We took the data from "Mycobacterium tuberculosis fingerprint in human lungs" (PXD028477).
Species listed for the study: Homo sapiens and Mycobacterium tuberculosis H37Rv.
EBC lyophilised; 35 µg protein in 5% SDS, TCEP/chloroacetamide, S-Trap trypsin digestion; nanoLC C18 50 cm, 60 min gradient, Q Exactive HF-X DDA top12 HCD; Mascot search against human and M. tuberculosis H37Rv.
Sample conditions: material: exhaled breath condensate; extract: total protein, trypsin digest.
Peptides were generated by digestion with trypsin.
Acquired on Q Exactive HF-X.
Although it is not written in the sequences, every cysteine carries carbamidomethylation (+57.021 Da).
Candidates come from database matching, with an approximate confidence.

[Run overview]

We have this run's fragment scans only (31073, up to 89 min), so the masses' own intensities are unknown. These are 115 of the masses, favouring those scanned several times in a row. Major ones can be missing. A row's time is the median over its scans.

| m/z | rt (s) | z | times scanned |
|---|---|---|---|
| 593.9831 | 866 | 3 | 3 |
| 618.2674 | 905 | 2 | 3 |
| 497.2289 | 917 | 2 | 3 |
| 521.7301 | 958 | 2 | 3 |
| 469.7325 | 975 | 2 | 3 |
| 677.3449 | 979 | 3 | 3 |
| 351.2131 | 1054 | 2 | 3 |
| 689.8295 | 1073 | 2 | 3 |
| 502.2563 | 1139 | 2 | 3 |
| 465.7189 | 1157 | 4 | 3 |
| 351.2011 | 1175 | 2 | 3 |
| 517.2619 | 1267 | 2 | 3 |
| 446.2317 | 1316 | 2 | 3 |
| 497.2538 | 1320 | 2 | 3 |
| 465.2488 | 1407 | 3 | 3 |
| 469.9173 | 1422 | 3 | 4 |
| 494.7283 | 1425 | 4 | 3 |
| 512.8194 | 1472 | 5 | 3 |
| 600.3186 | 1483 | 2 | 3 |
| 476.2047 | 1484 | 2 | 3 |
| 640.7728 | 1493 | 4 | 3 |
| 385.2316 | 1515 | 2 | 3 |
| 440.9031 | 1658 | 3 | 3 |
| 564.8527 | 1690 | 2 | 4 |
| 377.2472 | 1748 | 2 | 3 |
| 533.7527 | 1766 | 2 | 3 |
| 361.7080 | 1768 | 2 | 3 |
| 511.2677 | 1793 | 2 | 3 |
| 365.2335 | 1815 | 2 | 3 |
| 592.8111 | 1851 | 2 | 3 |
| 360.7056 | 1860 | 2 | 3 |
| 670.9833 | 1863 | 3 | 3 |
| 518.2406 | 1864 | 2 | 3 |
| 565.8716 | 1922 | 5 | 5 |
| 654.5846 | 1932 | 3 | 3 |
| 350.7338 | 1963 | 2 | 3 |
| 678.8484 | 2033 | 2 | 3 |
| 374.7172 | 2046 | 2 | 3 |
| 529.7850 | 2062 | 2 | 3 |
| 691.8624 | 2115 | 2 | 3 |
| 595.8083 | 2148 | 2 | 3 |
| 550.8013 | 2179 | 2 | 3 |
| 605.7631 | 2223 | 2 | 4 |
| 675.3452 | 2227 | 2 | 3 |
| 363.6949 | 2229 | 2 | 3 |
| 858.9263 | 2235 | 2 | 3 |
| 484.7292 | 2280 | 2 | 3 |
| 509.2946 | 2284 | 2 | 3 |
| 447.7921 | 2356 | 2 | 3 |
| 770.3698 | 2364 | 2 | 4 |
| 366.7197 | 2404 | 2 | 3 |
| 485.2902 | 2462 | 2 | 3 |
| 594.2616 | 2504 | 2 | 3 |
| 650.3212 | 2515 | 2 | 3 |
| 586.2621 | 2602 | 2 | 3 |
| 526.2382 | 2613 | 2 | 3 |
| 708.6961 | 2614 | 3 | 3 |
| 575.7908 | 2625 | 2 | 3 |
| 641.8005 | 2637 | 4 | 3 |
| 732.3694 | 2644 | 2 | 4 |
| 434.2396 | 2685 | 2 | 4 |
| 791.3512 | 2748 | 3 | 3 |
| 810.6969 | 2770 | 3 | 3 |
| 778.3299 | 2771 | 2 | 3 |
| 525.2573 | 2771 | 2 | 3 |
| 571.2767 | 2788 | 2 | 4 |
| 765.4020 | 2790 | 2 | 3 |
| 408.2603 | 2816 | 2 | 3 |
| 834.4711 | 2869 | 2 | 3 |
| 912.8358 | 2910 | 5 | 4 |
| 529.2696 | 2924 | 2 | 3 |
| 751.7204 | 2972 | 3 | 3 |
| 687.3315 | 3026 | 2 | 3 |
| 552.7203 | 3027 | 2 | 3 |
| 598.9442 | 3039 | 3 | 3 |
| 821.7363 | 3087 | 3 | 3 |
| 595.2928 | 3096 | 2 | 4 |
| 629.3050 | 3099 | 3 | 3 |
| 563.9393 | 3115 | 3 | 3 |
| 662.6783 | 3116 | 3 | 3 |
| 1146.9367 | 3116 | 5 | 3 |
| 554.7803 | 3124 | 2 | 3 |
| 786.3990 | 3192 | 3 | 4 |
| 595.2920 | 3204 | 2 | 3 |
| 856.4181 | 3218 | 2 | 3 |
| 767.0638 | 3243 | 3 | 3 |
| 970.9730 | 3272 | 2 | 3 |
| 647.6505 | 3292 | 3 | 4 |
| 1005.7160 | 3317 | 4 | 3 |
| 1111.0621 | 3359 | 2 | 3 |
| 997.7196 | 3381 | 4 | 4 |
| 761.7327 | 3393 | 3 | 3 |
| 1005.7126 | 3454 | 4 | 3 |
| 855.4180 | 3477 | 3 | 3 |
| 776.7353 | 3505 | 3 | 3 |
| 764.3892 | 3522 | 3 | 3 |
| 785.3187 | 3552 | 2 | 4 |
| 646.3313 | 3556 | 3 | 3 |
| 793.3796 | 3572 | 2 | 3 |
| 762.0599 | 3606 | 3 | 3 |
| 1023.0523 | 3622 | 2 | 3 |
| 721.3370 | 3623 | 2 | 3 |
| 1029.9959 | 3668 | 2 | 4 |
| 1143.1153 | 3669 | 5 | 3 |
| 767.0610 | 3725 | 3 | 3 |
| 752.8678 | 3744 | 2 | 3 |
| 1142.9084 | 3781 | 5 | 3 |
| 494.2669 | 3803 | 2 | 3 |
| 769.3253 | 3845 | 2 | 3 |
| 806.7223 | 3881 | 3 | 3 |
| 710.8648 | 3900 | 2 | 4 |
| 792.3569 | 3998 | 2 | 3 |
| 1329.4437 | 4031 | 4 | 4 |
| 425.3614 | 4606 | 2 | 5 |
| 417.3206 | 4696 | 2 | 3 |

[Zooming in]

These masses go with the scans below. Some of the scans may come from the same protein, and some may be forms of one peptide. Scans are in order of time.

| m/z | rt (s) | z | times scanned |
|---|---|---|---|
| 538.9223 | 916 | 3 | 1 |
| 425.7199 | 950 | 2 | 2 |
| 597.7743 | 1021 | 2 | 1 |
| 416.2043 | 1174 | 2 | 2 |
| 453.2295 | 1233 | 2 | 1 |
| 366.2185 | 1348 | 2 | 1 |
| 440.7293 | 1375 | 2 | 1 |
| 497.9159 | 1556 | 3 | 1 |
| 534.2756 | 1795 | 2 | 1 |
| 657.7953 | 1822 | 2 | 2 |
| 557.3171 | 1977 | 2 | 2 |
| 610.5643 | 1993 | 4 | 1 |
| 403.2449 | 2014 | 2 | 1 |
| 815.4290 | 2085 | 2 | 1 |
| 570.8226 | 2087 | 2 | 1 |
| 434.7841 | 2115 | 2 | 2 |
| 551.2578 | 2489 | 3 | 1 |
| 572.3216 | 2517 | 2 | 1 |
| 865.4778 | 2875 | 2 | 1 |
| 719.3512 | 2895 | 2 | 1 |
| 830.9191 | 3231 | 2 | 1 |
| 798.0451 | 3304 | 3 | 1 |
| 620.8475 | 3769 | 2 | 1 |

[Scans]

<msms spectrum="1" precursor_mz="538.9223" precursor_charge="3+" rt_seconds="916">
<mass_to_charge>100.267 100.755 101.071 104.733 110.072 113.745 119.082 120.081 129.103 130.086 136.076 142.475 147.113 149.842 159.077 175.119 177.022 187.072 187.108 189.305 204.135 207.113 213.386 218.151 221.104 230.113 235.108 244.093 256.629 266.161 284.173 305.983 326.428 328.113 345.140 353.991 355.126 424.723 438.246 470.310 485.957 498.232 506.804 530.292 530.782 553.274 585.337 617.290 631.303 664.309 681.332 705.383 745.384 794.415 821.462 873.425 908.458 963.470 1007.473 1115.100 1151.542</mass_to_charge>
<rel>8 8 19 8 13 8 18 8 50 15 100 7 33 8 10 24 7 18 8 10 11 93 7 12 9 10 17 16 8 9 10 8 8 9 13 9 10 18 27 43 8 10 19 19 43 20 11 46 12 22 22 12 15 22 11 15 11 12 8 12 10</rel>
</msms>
Call: AYTQDQNLQDGPHK (prob. 99%)
Interpreted peaks: 147.11 -> y1+ | 284.17 -> y2+ | 438.25 -> y4+ | 553.27 -> y5+ | 681.33 -> y6+ | 794.42 -> y7+ | 908.46 -> y8+ | 1151.54 -> y10+ | 235.11 -> b2+ | 129.10 -> y1-H2O+ | 130.09 -> y1-NH3+ | 266.16 -> y2-H2O+ | 664.31 -> y6-NH3+ | 631.30 -> y11-H2O++ | 207.11 -> a2+ | 345.14 -> int. TQD | 101.07 -> Q immonium | 110.07 -> H immonium | 136.08 -> Y immonium

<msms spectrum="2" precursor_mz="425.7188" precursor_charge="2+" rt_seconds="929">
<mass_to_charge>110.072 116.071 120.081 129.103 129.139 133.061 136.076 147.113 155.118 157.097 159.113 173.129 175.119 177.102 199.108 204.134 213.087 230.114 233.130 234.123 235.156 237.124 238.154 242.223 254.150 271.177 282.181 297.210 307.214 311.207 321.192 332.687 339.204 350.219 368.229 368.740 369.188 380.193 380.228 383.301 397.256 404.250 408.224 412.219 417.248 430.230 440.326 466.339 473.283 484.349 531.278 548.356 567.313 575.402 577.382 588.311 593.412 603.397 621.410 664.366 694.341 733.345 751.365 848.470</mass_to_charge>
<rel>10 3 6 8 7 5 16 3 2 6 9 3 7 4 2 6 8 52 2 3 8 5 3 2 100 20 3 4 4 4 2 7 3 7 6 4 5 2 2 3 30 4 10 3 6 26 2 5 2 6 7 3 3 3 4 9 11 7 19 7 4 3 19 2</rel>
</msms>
Call: VGYTPEGK (prob. 99%)
Interpreted peaks: 147.11 -> y1+ | 204.13 -> y2+ | 430.23 -> y4+ | 531.28 -> y5+ | 694.34 -> y6+ | 751.37 -> y7+ | 157.10 -> b2+ | 412.22 -> y4-H2O+ | 733.35 -> y7-H2O+ | 129.10 -> a2+ | 136.08 -> Y immonium

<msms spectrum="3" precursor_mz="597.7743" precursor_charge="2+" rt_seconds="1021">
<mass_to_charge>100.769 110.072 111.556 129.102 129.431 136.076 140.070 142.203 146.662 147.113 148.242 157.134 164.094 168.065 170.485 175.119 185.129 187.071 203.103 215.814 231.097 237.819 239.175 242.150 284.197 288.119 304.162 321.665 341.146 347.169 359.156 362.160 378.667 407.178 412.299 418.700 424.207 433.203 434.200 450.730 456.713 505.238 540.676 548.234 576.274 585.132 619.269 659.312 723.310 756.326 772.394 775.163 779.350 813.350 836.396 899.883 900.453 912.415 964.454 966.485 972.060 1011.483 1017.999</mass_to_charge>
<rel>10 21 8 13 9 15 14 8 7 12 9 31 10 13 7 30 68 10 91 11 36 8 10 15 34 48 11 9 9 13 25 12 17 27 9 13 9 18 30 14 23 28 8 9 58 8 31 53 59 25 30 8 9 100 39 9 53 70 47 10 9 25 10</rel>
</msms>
Call: TEGALM[Oxidation]AASGDR (prob. 99%)
Interpreted peaks: 175.12 -> y1+ | 347.17 -> y3+ | 434.20 -> y4+ | 505.24 -> y5+ | 576.27 -> y6+ | 723.31 -> y7+ | 362.16 -> y7++ | 836.40 -> y8+ | 418.70 -> y8++ | 964.45 -> y10+ | 231.10 -> b2+ | 288.12 -> b3+ | 359.16 -> b4+ | 659.31 -> y7-CH4SO+ | 772.39 -> y8-CH4SO+ | 900.45 -> y10-CH4SO+ | 341.15 -> b4-H2O+ | 203.10 -> a2+ | 242.15 -> int. GAL
Probably mixed in: ALVVGHADEER, charge 2, m/z 598.31; its peaks: 185.13 -> b2+ | 284.20 -> b3+ | 304.16 -> y2+ | 433.20 -> y3+ | 548.23 -> y4+ | 619.27 -> y5+ | 756.33 -> y6+ | 813.35 -> y7+ | 912.42 -> y8+ | 1011.48 -> y9+

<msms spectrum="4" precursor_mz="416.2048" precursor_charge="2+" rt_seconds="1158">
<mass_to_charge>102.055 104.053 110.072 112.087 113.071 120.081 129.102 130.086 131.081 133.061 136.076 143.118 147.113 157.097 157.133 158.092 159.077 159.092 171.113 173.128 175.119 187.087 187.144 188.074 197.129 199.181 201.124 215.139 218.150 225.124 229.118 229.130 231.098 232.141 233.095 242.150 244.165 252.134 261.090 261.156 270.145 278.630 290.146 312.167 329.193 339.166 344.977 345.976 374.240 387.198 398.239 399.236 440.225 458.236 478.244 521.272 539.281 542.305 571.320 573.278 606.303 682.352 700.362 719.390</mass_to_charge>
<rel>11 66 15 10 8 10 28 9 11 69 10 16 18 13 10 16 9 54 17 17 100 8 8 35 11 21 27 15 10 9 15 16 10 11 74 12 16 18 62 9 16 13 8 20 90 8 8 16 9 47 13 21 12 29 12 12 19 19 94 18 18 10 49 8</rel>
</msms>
Call: MEIEPGR (prob. 99%)
Interpreted peaks: 175.12 -> y1+ | 232.14 -> y2+ | 329.19 -> y3+ | 458.24 -> y4+ | 571.32 -> y5+ | 700.36 -> y6+ | 261.09 -> b2+ | 158.09 -> y1-NH3+ | 312.17 -> y3-NH3+ | 440.23 -> y4-H2O+ | 682.35 -> y6-H2O+ | 233.10 -> a2+ | 102.06 -> E immonium | 104.05 -> M immonium | 112.09 -> R-NH3 immonium

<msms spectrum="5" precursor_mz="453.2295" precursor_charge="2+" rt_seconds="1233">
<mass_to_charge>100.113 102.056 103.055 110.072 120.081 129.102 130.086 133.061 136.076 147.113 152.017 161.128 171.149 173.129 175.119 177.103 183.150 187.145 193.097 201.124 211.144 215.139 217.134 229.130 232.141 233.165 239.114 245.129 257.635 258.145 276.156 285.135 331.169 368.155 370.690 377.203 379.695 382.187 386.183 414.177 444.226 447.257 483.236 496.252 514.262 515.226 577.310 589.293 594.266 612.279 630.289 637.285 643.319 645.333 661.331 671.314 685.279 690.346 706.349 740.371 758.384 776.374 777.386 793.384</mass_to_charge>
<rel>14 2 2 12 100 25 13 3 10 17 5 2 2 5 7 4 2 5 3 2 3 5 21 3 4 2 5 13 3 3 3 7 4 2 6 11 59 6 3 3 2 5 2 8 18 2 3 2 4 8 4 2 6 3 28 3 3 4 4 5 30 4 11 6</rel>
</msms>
Call: FPFHTEK (prob. 99%)
Interpreted peaks: 147.11 -> y1+ | 276.16 -> y2+ | 377.20 -> y3+ | 514.26 -> y4+ | 257.64 -> y4++ | 661.33 -> y5+ | 331.17 -> y5++ | 758.38 -> y6+ | 379.70 -> y6++ | 245.13 -> b2+ | 129.10 -> y1-H2O+ | 130.09 -> y1-NH3+ | 258.15 -> y2-H2O+ | 496.25 -> y4-H2O+ | 643.32 -> y5-H2O+ | 740.37 -> y6-H2O+ | 370.69 -> y6-H2O++ | 217.13 -> a2+ | 444.23 -> prec-H2O++ | 239.11 -> int. HT | 285.14 -> int. FH | 368.16 -> int. HTE | 382.19 -> int. PFH | 386.18 -> int. FHT | 483.24 -> int. PFHT | 515.23 -> int. FHTE | 612.28 -> int. PFHTE | 102.06 -> E immonium | 110.07 -> H immonium | 120.08 -> F immonium

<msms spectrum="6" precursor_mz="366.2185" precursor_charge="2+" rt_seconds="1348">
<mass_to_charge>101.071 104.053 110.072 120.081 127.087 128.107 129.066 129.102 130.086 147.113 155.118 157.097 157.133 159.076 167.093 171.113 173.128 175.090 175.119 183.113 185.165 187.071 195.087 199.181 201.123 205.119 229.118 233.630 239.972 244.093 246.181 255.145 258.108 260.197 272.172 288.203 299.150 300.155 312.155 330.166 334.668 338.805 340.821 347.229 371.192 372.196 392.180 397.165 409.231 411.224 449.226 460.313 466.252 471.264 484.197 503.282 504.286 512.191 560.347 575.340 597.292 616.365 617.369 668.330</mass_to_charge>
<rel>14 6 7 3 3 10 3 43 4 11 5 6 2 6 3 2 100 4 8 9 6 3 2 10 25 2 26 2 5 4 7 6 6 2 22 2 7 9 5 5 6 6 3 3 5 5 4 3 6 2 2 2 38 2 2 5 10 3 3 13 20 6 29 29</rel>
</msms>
Call: GVDLTVK (prob. 80%)
Interpreted peaks: 147.11 -> y1+ | 246.18 -> y2+ | 347.23 -> y3+ | 460.31 -> y4+ | 575.34 -> y5+ | 157.10 -> b2+ | 130.09 -> y1-NH3+ | 129.10 -> a2+
Probably mixed in: TVLDAMGHPR, charge 3, m/z 366.19; its peaks: 175.12 -> y1+ | 201.12 -> b2+ | 272.17 -> y2+ | 409.23 -> y3+ | 466.25 -> y4+ | 597.29 -> y5+ | 668.33 -> y6+

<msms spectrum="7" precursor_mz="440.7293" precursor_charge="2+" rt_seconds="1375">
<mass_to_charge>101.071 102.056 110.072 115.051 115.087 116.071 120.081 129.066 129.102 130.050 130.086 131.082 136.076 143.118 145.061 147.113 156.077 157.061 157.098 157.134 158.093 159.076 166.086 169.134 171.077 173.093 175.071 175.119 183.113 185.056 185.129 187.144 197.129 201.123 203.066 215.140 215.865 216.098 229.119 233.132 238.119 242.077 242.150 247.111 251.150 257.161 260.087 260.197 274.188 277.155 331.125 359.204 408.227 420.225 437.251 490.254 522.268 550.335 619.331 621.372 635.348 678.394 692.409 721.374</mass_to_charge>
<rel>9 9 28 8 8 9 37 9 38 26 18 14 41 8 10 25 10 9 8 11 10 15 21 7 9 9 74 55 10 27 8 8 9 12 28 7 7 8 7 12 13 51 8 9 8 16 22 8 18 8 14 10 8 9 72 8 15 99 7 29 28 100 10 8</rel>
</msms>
Call: DSGALYVR (prob. 99%)
Interpreted peaks: 175.12 -> y1+ | 274.19 -> y2+ | 437.25 -> y3+ | 550.34 -> y4+ | 621.37 -> y5+ | 678.39 -> y6+ | 203.07 -> b2+ | 260.09 -> b3+ | 331.13 -> b4+ | 158.09 -> y1-NH3+ | 257.16 -> y2-NH3+ | 420.23 -> y3-NH3+ | 185.06 -> b2-H2O+ | 242.08 -> b3-H2O+ | 175.07 -> a2+ | 101.07 -> int. GA-CO | 129.07 -> int. GA | 145.06 -> int. SG | 157.13 -> int. AL-CO | 185.13 -> int. AL | 216.10 -> int. SGA | 242.15 -> int. GAL | 277.16 -> int. LY | 136.08 -> Y immonium

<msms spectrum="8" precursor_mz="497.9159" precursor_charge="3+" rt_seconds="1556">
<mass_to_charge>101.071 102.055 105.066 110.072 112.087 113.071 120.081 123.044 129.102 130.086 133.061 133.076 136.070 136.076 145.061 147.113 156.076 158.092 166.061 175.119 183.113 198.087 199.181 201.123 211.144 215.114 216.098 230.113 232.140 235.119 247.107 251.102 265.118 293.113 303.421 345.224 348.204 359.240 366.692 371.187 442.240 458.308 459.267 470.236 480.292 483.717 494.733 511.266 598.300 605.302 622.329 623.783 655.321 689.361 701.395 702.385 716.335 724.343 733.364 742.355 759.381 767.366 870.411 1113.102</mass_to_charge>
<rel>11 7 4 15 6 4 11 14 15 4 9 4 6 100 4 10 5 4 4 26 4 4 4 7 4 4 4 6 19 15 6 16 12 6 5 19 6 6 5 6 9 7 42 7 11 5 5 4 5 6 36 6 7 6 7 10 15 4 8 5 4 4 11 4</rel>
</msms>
Call: LPHYSGSQYNLGR (prob. 99%)
Interpreted peaks: 175.12 -> y1+ | 232.14 -> y2+ | 345.22 -> y3+ | 459.27 -> y4+ | 622.33 -> y5+ | 211.14 -> b2+ | 348.20 -> b3+ | 511.27 -> b4+ | 598.30 -> b5+ | 655.32 -> b6+ | 742.36 -> b7+ | 870.41 -> b8+ | 158.09 -> y1-NH3+ | 215.11 -> y2-NH3+ | 442.24 -> y4-NH3+ | 605.30 -> y5-NH3+ | 733.36 -> y6-NH3+ | 724.34 -> b7-H2O+ | 145.06 -> int. SG | 198.09 -> int. SQ-H2O | 216.10 -> int. SQ | 235.12 -> int. PH | 251.10 -> int. YS | 101.07 -> Q immonium | 110.07 -> H immonium | 112.09 -> R-NH3 immonium | 136.08 -> Y immonium

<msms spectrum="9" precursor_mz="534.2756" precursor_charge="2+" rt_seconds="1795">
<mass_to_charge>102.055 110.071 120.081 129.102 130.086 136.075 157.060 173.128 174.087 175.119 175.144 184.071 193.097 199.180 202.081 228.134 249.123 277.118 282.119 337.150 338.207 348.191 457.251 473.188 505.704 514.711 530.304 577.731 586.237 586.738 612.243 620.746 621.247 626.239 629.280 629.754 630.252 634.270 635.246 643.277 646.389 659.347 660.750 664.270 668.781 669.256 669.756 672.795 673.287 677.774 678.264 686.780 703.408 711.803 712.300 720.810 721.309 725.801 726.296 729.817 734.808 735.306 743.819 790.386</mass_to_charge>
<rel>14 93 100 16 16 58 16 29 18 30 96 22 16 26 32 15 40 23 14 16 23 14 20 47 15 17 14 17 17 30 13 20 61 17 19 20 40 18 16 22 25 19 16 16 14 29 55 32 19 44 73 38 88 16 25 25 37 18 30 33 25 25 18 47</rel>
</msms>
Call: GSGYGLGLSTR (prob. 90%)
Interpreted peaks: 175.12 -> y1+ | 646.39 -> y6+ | 703.41 -> y7+ | 202.08 -> b3+ | 184.07 -> b3-H2O+ | 174.09 -> a3+ | 136.08 -> Y immonium

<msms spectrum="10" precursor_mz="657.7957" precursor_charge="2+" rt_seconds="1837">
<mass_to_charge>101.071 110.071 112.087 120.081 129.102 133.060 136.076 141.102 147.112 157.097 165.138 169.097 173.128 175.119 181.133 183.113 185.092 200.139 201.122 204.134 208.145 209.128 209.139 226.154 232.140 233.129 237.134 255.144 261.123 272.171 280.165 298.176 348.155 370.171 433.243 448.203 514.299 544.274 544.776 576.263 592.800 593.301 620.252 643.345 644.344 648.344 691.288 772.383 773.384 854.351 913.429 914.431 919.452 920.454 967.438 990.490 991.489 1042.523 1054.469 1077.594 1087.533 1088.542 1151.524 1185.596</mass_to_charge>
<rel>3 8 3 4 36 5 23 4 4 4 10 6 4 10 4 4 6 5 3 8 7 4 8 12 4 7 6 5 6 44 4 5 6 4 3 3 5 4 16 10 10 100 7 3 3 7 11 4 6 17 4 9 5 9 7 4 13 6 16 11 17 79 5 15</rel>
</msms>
Call: YPSLYAGDEDGK (prob. 99%)
Interpreted peaks: 147.11 -> y1+ | 204.13 -> y2+ | 448.20 -> y4+ | 620.25 -> y6+ | 691.29 -> y7+ | 854.35 -> y8+ | 967.44 -> y9+ | 1054.47 -> y10+ | 1151.52 -> y11+ | 576.26 -> y11++ | 261.12 -> b2+ | 348.16 -> b3+ | 129.10 -> y1-H2O+ | 233.13 -> a2+ | 136.08 -> Y immonium
Probably mixed in: KPPAFEELEPR, charge 2, m/z 656.85; its peaks: 175.12 -> y1+ | 226.15 -> b2+ | 272.17 -> y2+ | 514.30 -> y4+ | 772.38 -> y6+ | 919.45 -> y7+ | 990.49 -> y8+ | 1087.53 -> y9+

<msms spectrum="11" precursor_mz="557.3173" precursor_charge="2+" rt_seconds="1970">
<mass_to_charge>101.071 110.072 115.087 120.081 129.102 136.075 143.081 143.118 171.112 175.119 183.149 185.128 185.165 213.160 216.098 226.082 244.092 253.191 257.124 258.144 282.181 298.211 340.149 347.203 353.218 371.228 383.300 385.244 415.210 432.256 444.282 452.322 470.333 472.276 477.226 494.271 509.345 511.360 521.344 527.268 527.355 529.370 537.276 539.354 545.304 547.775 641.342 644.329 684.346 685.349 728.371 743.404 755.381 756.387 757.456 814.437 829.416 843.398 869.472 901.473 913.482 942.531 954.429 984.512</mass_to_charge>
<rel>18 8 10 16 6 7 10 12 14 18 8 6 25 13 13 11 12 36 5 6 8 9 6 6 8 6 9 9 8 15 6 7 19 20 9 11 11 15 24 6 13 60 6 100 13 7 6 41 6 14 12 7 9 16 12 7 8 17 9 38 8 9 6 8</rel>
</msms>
Call: VLSAVPDSGLR (prob. 99%)
Interpreted peaks: 175.12 -> y1+ | 432.26 -> y4+ | 644.33 -> y6+ | 743.40 -> y7+ | 814.44 -> y8+ | 901.47 -> y9+ | 213.16 -> b2+ | 371.23 -> b4+ | 282.18 -> b3-H2O+ | 353.22 -> b4-H2O+ | 185.17 -> a2+ | 258.14 -> int. SAV

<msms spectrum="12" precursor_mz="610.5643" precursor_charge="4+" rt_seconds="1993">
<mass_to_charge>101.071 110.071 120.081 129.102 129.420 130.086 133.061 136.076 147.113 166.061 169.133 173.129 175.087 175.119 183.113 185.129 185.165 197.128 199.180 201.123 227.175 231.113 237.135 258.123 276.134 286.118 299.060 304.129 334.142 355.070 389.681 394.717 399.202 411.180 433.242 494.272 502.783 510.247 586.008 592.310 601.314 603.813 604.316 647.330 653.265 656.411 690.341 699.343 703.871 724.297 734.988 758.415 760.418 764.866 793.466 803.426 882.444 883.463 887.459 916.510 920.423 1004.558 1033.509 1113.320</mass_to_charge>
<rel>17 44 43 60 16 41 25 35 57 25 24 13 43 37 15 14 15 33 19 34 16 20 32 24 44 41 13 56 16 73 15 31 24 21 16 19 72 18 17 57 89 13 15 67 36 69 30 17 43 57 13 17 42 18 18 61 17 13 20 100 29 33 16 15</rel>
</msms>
Call: SAHAGNDAPVLLSSDPNHPAVITR (prob. 90%)
Interpreted peaks: 175.12 -> y1+ | 656.41 -> y6+ | 793.47 -> y7+ | 1004.56 -> y9+ | 502.78 -> y9++ | 603.81 -> y11++ | 647.33 -> y12++ | 703.87 -> y13++ | 760.42 -> y14++ | 653.27 -> b7+ | 724.30 -> b8+ | 411.18 -> b9++ | 920.42 -> b10+ | 1033.51 -> b11+ | 494.27 -> y9-NH3++ | 175.09 -> b4-H2O++ | 110.07 -> H immonium | 604.32 -> y11++ isotope

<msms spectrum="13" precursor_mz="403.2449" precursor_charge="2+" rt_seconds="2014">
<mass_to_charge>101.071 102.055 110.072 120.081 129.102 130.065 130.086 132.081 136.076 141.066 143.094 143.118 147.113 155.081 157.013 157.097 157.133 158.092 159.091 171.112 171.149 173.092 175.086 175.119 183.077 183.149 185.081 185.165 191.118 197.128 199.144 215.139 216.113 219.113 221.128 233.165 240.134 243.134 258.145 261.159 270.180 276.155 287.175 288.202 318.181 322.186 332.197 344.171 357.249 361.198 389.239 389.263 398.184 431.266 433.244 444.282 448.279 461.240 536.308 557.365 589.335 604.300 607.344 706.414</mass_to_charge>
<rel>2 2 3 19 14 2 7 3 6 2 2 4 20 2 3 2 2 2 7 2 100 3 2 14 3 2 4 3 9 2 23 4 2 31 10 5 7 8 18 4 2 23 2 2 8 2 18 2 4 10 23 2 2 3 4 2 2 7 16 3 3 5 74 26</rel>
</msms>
Call: VVAFLEK (prob. 99%)
Interpreted peaks: 147.11 -> y1+ | 276.16 -> y2+ | 389.24 -> y3+ | 536.31 -> y4+ | 607.34 -> y5+ | 706.41 -> y6+ | 199.14 -> b2+ | 270.18 -> b3+ | 129.10 -> y1-H2O+ | 130.09 -> y1-NH3+ | 258.15 -> y2-H2O+ | 589.34 -> y5-H2O+ | 171.15 -> a2+ | 143.12 -> int. VA-CO | 171.11 -> int. VA | 191.12 -> int. AF-CO | 215.14 -> int. LE-CO | 219.11 -> int. AF | 233.17 -> int. FL-CO | 243.13 -> int. LE | 261.16 -> int. FL | 318.18 -> int. VAF | 332.20 -> int. AFL | 431.27 -> int. VAFL | 461.24 -> int. AFLE | 102.06 -> E immonium | 120.08 -> F immonium

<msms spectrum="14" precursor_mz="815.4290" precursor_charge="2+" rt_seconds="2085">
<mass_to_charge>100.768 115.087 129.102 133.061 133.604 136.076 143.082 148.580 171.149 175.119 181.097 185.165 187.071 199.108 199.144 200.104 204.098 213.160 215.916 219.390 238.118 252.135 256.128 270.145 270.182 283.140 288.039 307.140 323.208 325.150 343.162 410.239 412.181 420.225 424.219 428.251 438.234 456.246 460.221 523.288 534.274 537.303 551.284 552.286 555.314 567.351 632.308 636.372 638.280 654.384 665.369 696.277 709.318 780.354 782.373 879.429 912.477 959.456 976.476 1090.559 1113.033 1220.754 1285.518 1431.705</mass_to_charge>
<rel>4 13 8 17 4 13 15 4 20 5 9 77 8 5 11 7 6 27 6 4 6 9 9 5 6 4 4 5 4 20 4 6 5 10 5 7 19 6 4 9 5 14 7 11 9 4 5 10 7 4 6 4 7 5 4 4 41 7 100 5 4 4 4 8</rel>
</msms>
Call: VVSGPTIPVAATEM[Oxidation]NK (prob. 90%)
Interpreted peaks: 638.28 -> y5+ | 709.32 -> y6+ | 780.35 -> y7+ | 879.43 -> y8+ | 976.48 -> y9+ | 1431.71 -> y14+ | 199.14 -> b2+ | 654.38 -> b7+ | 129.10 -> y1-H2O+ | 912.48 -> y9-CH4SO+ | 959.46 -> y9-NH3+ | 523.29 -> b6-H2O+ | 636.37 -> b7-H2O+ | 171.15 -> a2+ | 238.12 -> int. GPT-H2O | 256.13 -> int. GPT | 343.16 -> int. SGPT

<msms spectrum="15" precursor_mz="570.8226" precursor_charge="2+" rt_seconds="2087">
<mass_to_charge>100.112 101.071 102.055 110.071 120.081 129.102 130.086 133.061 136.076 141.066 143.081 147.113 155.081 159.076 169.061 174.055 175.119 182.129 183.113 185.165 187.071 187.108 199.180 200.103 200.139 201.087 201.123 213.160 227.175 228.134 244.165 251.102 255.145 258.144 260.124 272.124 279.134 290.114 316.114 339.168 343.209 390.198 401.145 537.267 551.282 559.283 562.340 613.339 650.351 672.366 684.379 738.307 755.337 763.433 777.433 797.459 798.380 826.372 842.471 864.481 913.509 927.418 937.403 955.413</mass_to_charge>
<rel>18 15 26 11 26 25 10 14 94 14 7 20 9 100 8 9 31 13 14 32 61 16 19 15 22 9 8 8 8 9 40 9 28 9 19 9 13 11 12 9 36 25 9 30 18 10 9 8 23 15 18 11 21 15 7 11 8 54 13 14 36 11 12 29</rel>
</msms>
Call: QVAGLLTDPAR (prob. 99%)
Interpreted peaks: 175.12 -> y1+ | 343.21 -> y3+ | 559.28 -> y5+ | 672.37 -> y6+ | 842.47 -> y8+ | 913.51 -> y9+ | 228.13 -> b2+ | 339.17 -> b4-NH3+ | 101.07 -> a1+ | 200.14 -> a2+

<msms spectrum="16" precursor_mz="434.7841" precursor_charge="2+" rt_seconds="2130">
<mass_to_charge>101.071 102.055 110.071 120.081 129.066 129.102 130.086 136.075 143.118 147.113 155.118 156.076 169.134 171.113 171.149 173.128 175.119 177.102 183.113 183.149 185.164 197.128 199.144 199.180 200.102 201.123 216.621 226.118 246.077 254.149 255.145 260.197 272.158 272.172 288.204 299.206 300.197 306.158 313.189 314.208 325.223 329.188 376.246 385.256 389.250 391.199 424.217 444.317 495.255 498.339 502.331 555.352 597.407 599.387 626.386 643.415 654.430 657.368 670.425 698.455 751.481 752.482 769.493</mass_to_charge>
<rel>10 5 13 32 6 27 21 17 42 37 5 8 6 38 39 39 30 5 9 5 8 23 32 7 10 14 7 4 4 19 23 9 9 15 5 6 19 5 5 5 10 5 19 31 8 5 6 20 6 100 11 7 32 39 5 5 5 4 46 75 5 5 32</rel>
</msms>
Call: VVAPITLR (prob. 98%)
Interpreted peaks: 175.12 -> y1+ | 288.20 -> y2+ | 389.25 -> y3+ | 502.33 -> y4+ | 599.39 -> y5+ | 300.20 -> y5++ | 670.43 -> y6+ | 769.49 -> y7+ | 199.14 -> b2+ | 751.48 -> y7-H2O+ | 376.25 -> y7-H2O++ | 171.15 -> a2+

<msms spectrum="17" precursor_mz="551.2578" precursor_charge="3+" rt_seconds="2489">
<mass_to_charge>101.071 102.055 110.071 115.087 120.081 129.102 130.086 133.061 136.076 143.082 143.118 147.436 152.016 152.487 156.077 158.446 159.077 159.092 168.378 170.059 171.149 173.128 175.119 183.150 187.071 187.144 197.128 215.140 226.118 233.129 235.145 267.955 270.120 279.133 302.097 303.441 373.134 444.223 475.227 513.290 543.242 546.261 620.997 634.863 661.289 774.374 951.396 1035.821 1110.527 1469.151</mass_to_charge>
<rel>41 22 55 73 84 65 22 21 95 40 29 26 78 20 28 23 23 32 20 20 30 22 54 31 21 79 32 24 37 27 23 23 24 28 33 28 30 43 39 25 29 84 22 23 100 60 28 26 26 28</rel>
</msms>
Call: AADDAVYTALDANADR (prob. 99%)
Interpreted peaks: 175.12 -> y1+ | 475.23 -> y4+ | 546.26 -> y5+ | 661.29 -> y6+ | 774.37 -> y7+ | 143.08 -> b2+ | 373.13 -> b4+ | 543.24 -> b6+ | 115.09 -> a2+ | 302.10 -> int. ADD | 136.08 -> Y immonium

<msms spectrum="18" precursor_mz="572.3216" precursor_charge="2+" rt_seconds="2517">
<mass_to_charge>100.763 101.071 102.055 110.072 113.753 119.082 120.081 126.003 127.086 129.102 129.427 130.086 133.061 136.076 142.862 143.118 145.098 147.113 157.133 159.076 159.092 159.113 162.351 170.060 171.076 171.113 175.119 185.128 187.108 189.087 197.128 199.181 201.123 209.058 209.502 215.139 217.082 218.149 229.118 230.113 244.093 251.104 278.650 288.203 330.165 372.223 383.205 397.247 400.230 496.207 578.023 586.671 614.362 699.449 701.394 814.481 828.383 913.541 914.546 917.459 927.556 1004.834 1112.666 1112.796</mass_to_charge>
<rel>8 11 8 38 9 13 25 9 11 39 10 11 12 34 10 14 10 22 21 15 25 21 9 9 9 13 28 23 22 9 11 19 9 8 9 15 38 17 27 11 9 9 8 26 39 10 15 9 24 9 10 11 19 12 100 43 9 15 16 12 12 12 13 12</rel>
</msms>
Call: TDLLSTLPQR (prob. 99%)
Interpreted peaks: 175.12 -> y1+ | 400.23 -> y3+ | 614.36 -> y5+ | 701.39 -> y6+ | 814.48 -> y7+ | 927.56 -> y8+ | 217.08 -> b2+ | 330.17 -> b3+ | 383.21 -> y3-NH3+ | 189.09 -> a2+ | 101.07 -> Q immonium

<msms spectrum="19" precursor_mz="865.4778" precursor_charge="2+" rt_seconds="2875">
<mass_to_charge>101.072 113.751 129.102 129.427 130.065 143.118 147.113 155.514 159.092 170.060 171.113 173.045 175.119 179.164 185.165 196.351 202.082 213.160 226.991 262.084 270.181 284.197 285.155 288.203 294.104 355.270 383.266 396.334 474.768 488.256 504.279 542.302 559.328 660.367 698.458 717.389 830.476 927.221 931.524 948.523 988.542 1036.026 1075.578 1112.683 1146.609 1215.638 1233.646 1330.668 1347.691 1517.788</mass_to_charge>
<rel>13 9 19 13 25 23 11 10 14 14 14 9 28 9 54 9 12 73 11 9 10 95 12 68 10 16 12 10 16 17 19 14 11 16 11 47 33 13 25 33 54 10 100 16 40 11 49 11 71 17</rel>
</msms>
Call: LVAVNSASGTLGGVTDLR (prob. 99%)
Interpreted peaks: 175.12 -> y1+ | 288.20 -> y2+ | 504.28 -> y4+ | 660.37 -> y6+ | 717.39 -> y7+ | 830.48 -> y8+ | 931.52 -> y9+ | 988.54 -> y10+ | 1075.58 -> y11+ | 1146.61 -> y12+ | 1233.65 -> y13+ | 1347.69 -> y14+ | 1517.79 -> y16+ | 213.16 -> b2+ | 284.20 -> b3+ | 383.27 -> b4+ | 1215.64 -> y13-H2O+ | 1330.67 -> y14-NH3+ | 185.17 -> a2+ | 355.27 -> a4+ | 143.12 -> int. VA-CO | 171.11 -> int. VA | 202.08 -> int. NS | 270.18 -> int. VAV | 285.16 -> int. AVN

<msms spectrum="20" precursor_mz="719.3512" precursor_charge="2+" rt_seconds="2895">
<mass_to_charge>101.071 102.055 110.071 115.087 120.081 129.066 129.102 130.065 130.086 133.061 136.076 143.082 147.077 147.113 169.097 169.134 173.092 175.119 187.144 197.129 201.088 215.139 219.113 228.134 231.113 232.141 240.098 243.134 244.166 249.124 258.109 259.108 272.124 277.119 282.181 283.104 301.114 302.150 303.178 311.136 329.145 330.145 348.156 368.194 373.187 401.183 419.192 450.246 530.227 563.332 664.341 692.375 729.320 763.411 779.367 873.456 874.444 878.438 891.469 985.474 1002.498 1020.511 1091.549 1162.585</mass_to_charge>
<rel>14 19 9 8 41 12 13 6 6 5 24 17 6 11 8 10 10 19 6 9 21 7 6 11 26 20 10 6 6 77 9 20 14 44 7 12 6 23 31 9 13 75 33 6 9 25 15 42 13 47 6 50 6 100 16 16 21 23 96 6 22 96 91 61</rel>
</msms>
Call: unknown

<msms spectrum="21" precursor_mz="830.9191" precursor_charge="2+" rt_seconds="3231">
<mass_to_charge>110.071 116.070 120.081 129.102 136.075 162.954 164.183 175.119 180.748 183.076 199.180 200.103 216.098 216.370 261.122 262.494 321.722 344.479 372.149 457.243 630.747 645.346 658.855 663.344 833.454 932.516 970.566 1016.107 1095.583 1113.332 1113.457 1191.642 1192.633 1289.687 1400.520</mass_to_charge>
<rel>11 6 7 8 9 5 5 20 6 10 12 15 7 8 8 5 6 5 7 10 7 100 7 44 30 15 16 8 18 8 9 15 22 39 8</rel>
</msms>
Call: AQGDPPYVAVPYLDR (prob. 99%)
Interpreted peaks: 175.12 -> y1+ | 663.34 -> y5+ | 833.45 -> y7+ | 932.52 -> y8+ | 1095.58 -> y9+ | 1192.63 -> y10+ | 1289.69 -> y11+ | 645.35 -> y11++ | 200.10 -> b2+ | 372.15 -> b4+ | 183.08 -> b2-NH3+ | 261.12 -> int. PY | 457.24 -> int. PPYV | 136.08 -> Y immonium

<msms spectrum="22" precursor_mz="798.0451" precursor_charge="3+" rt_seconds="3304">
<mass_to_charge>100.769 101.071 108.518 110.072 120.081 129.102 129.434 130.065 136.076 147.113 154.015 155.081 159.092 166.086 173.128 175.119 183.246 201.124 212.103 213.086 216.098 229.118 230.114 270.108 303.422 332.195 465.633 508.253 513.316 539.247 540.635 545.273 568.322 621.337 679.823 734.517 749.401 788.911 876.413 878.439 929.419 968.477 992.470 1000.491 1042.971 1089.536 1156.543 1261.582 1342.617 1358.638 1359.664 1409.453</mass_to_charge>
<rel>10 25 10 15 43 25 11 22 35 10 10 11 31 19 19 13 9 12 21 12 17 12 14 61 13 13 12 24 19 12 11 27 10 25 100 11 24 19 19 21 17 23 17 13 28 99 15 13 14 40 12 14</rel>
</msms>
Call: VTTSAAM[Oxidation]WGLPGDPNEQITMTR (prob. 90%)
Interpreted peaks: 175.12 -> y1+ | 508.25 -> y4+ | 621.34 -> y5+ | 749.40 -> y6+ | 878.44 -> y7+ | 992.47 -> y8+ | 1089.54 -> y9+ | 545.27 -> y9++ | 1261.58 -> y11+ | 1358.64 -> y12+ | 679.82 -> y12++ | 201.12 -> b2+ | 173.13 -> a2+ | 155.08 -> int. PG | 212.10 -> int. PN | 213.09 -> int. DP | 230.11 -> int. SAA | 270.11 -> int. PGD | 101.07 -> Q immonium | 159.09 -> W immonium

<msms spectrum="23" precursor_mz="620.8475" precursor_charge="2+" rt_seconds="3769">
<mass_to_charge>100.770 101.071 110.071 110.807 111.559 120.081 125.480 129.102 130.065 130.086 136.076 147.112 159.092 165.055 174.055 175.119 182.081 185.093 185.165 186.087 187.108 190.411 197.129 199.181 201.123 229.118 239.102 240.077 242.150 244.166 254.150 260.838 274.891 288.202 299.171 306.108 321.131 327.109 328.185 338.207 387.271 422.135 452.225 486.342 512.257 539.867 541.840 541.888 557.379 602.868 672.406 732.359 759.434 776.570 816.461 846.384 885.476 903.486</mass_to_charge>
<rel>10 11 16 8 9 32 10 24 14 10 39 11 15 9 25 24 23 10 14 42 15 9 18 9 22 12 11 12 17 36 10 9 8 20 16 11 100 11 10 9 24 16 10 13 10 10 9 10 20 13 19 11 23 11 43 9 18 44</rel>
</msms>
Call: [Gln->pyro-Glu]-QILSGSDAVVLR (prob. 99%)
Interpreted peaks: 175.12 -> y1+ | 288.20 -> y2+ | 387.27 -> y3+ | 486.34 -> y4+ | 557.38 -> y5+ | 672.41 -> y6+ | 759.43 -> y7+ | 816.46 -> y8+ | 903.49 -> y9+ | 338.21 -> b3+ | 885.48 -> y9-H2O+ | 197.13 -> a2+ | 101.07 -> Q immonium

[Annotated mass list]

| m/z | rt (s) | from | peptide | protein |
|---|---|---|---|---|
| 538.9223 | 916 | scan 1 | AYTQDQNLQDGPHK | gap |
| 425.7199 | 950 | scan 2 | VGYTPEGK | Probable conserved membrane protein (P96409) |
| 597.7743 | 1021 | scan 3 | TEGALM[Oxidation]AASGDR | Probable conserved membrane protein (P96409) |
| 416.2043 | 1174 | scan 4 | MEIEPGR | eccB5 |
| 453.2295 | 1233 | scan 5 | FPFHTEK | Probable conserved membrane protein (P96409) |
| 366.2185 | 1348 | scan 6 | GVDLTVK (uncertain) | Probable conserved ATP-binding protein ABC transporter (O53154), if the peptide is right |
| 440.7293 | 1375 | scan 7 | DSGALYVR | eccB5 |
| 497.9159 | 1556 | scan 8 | LPHYSGSQYNLGR | ripA |
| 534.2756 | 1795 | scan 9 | GSGYGLGLSTR | eccB5 |
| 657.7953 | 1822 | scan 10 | YPSLYAGDEDGK | Probable conserved membrane protein (P96409) |
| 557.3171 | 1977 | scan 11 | VLSAVPDSGLR | murG |
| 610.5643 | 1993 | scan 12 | SAHAGNDAPVLLSSDPNHPAVITR | mazG |
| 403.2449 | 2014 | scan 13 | VVAFLEK | manB |
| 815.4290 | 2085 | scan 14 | VVSGPTIPVAATEM[Oxidation]NK | eccB5 |
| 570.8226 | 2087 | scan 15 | QVAGLLTDPAR | murG |
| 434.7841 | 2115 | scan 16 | VVAPITLR | Conserved protein (O53874) |
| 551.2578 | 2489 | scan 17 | AADDAVYTALDANADR | hemL |
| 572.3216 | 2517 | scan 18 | TDLLSTLPQR | Rv2629 |
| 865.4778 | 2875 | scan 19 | LVAVNSASGTLGGVTDLR | Rv3778c |
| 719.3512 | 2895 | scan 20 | unassigned | - |
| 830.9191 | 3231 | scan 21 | AQGDPPYVAVPYLDR | murG |
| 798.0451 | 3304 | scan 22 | VTTSAAM[Oxidation]WGLPGDPNEQITMTR | Probable conserved membrane protein (P96409) |
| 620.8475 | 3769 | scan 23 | [Gln->pyro-Glu]-QILSGSDAVVLR | eccB5 |

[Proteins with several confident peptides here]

- Scans 2, 3, 5, 10 and 22: 5 peptides of Probable conserved membrane protein (Rv0227c, P96409, Mycobacterium tuberculosis). These scans cover residues 159-165, 201-208, 215-248 and 345-356 of its 421 residues.
- Scans 4, 7, 9, 14 and 23: 5 peptides of ESX-5 secretion system ATPase EccB5 (eccB5, P9WNQ9, Mycobacterium tuberculosis). These scans cover residues 10-20, 44-50, 92-99, 193-204 and 379-394 of its 506 residues.
- Scans 11, 15 and 21: 3 peptides of UDP-N-acetylglucosamine--N-acetylmuramyl-(pentapeptide) pyrophosphoryl-undecaprenol N-acetylglucosamine transferase (murG, P9WJK9, Mycobacterium tuberculosis). These scans cover residues 184-194, 278-292 and 363-373 of its 410 residues.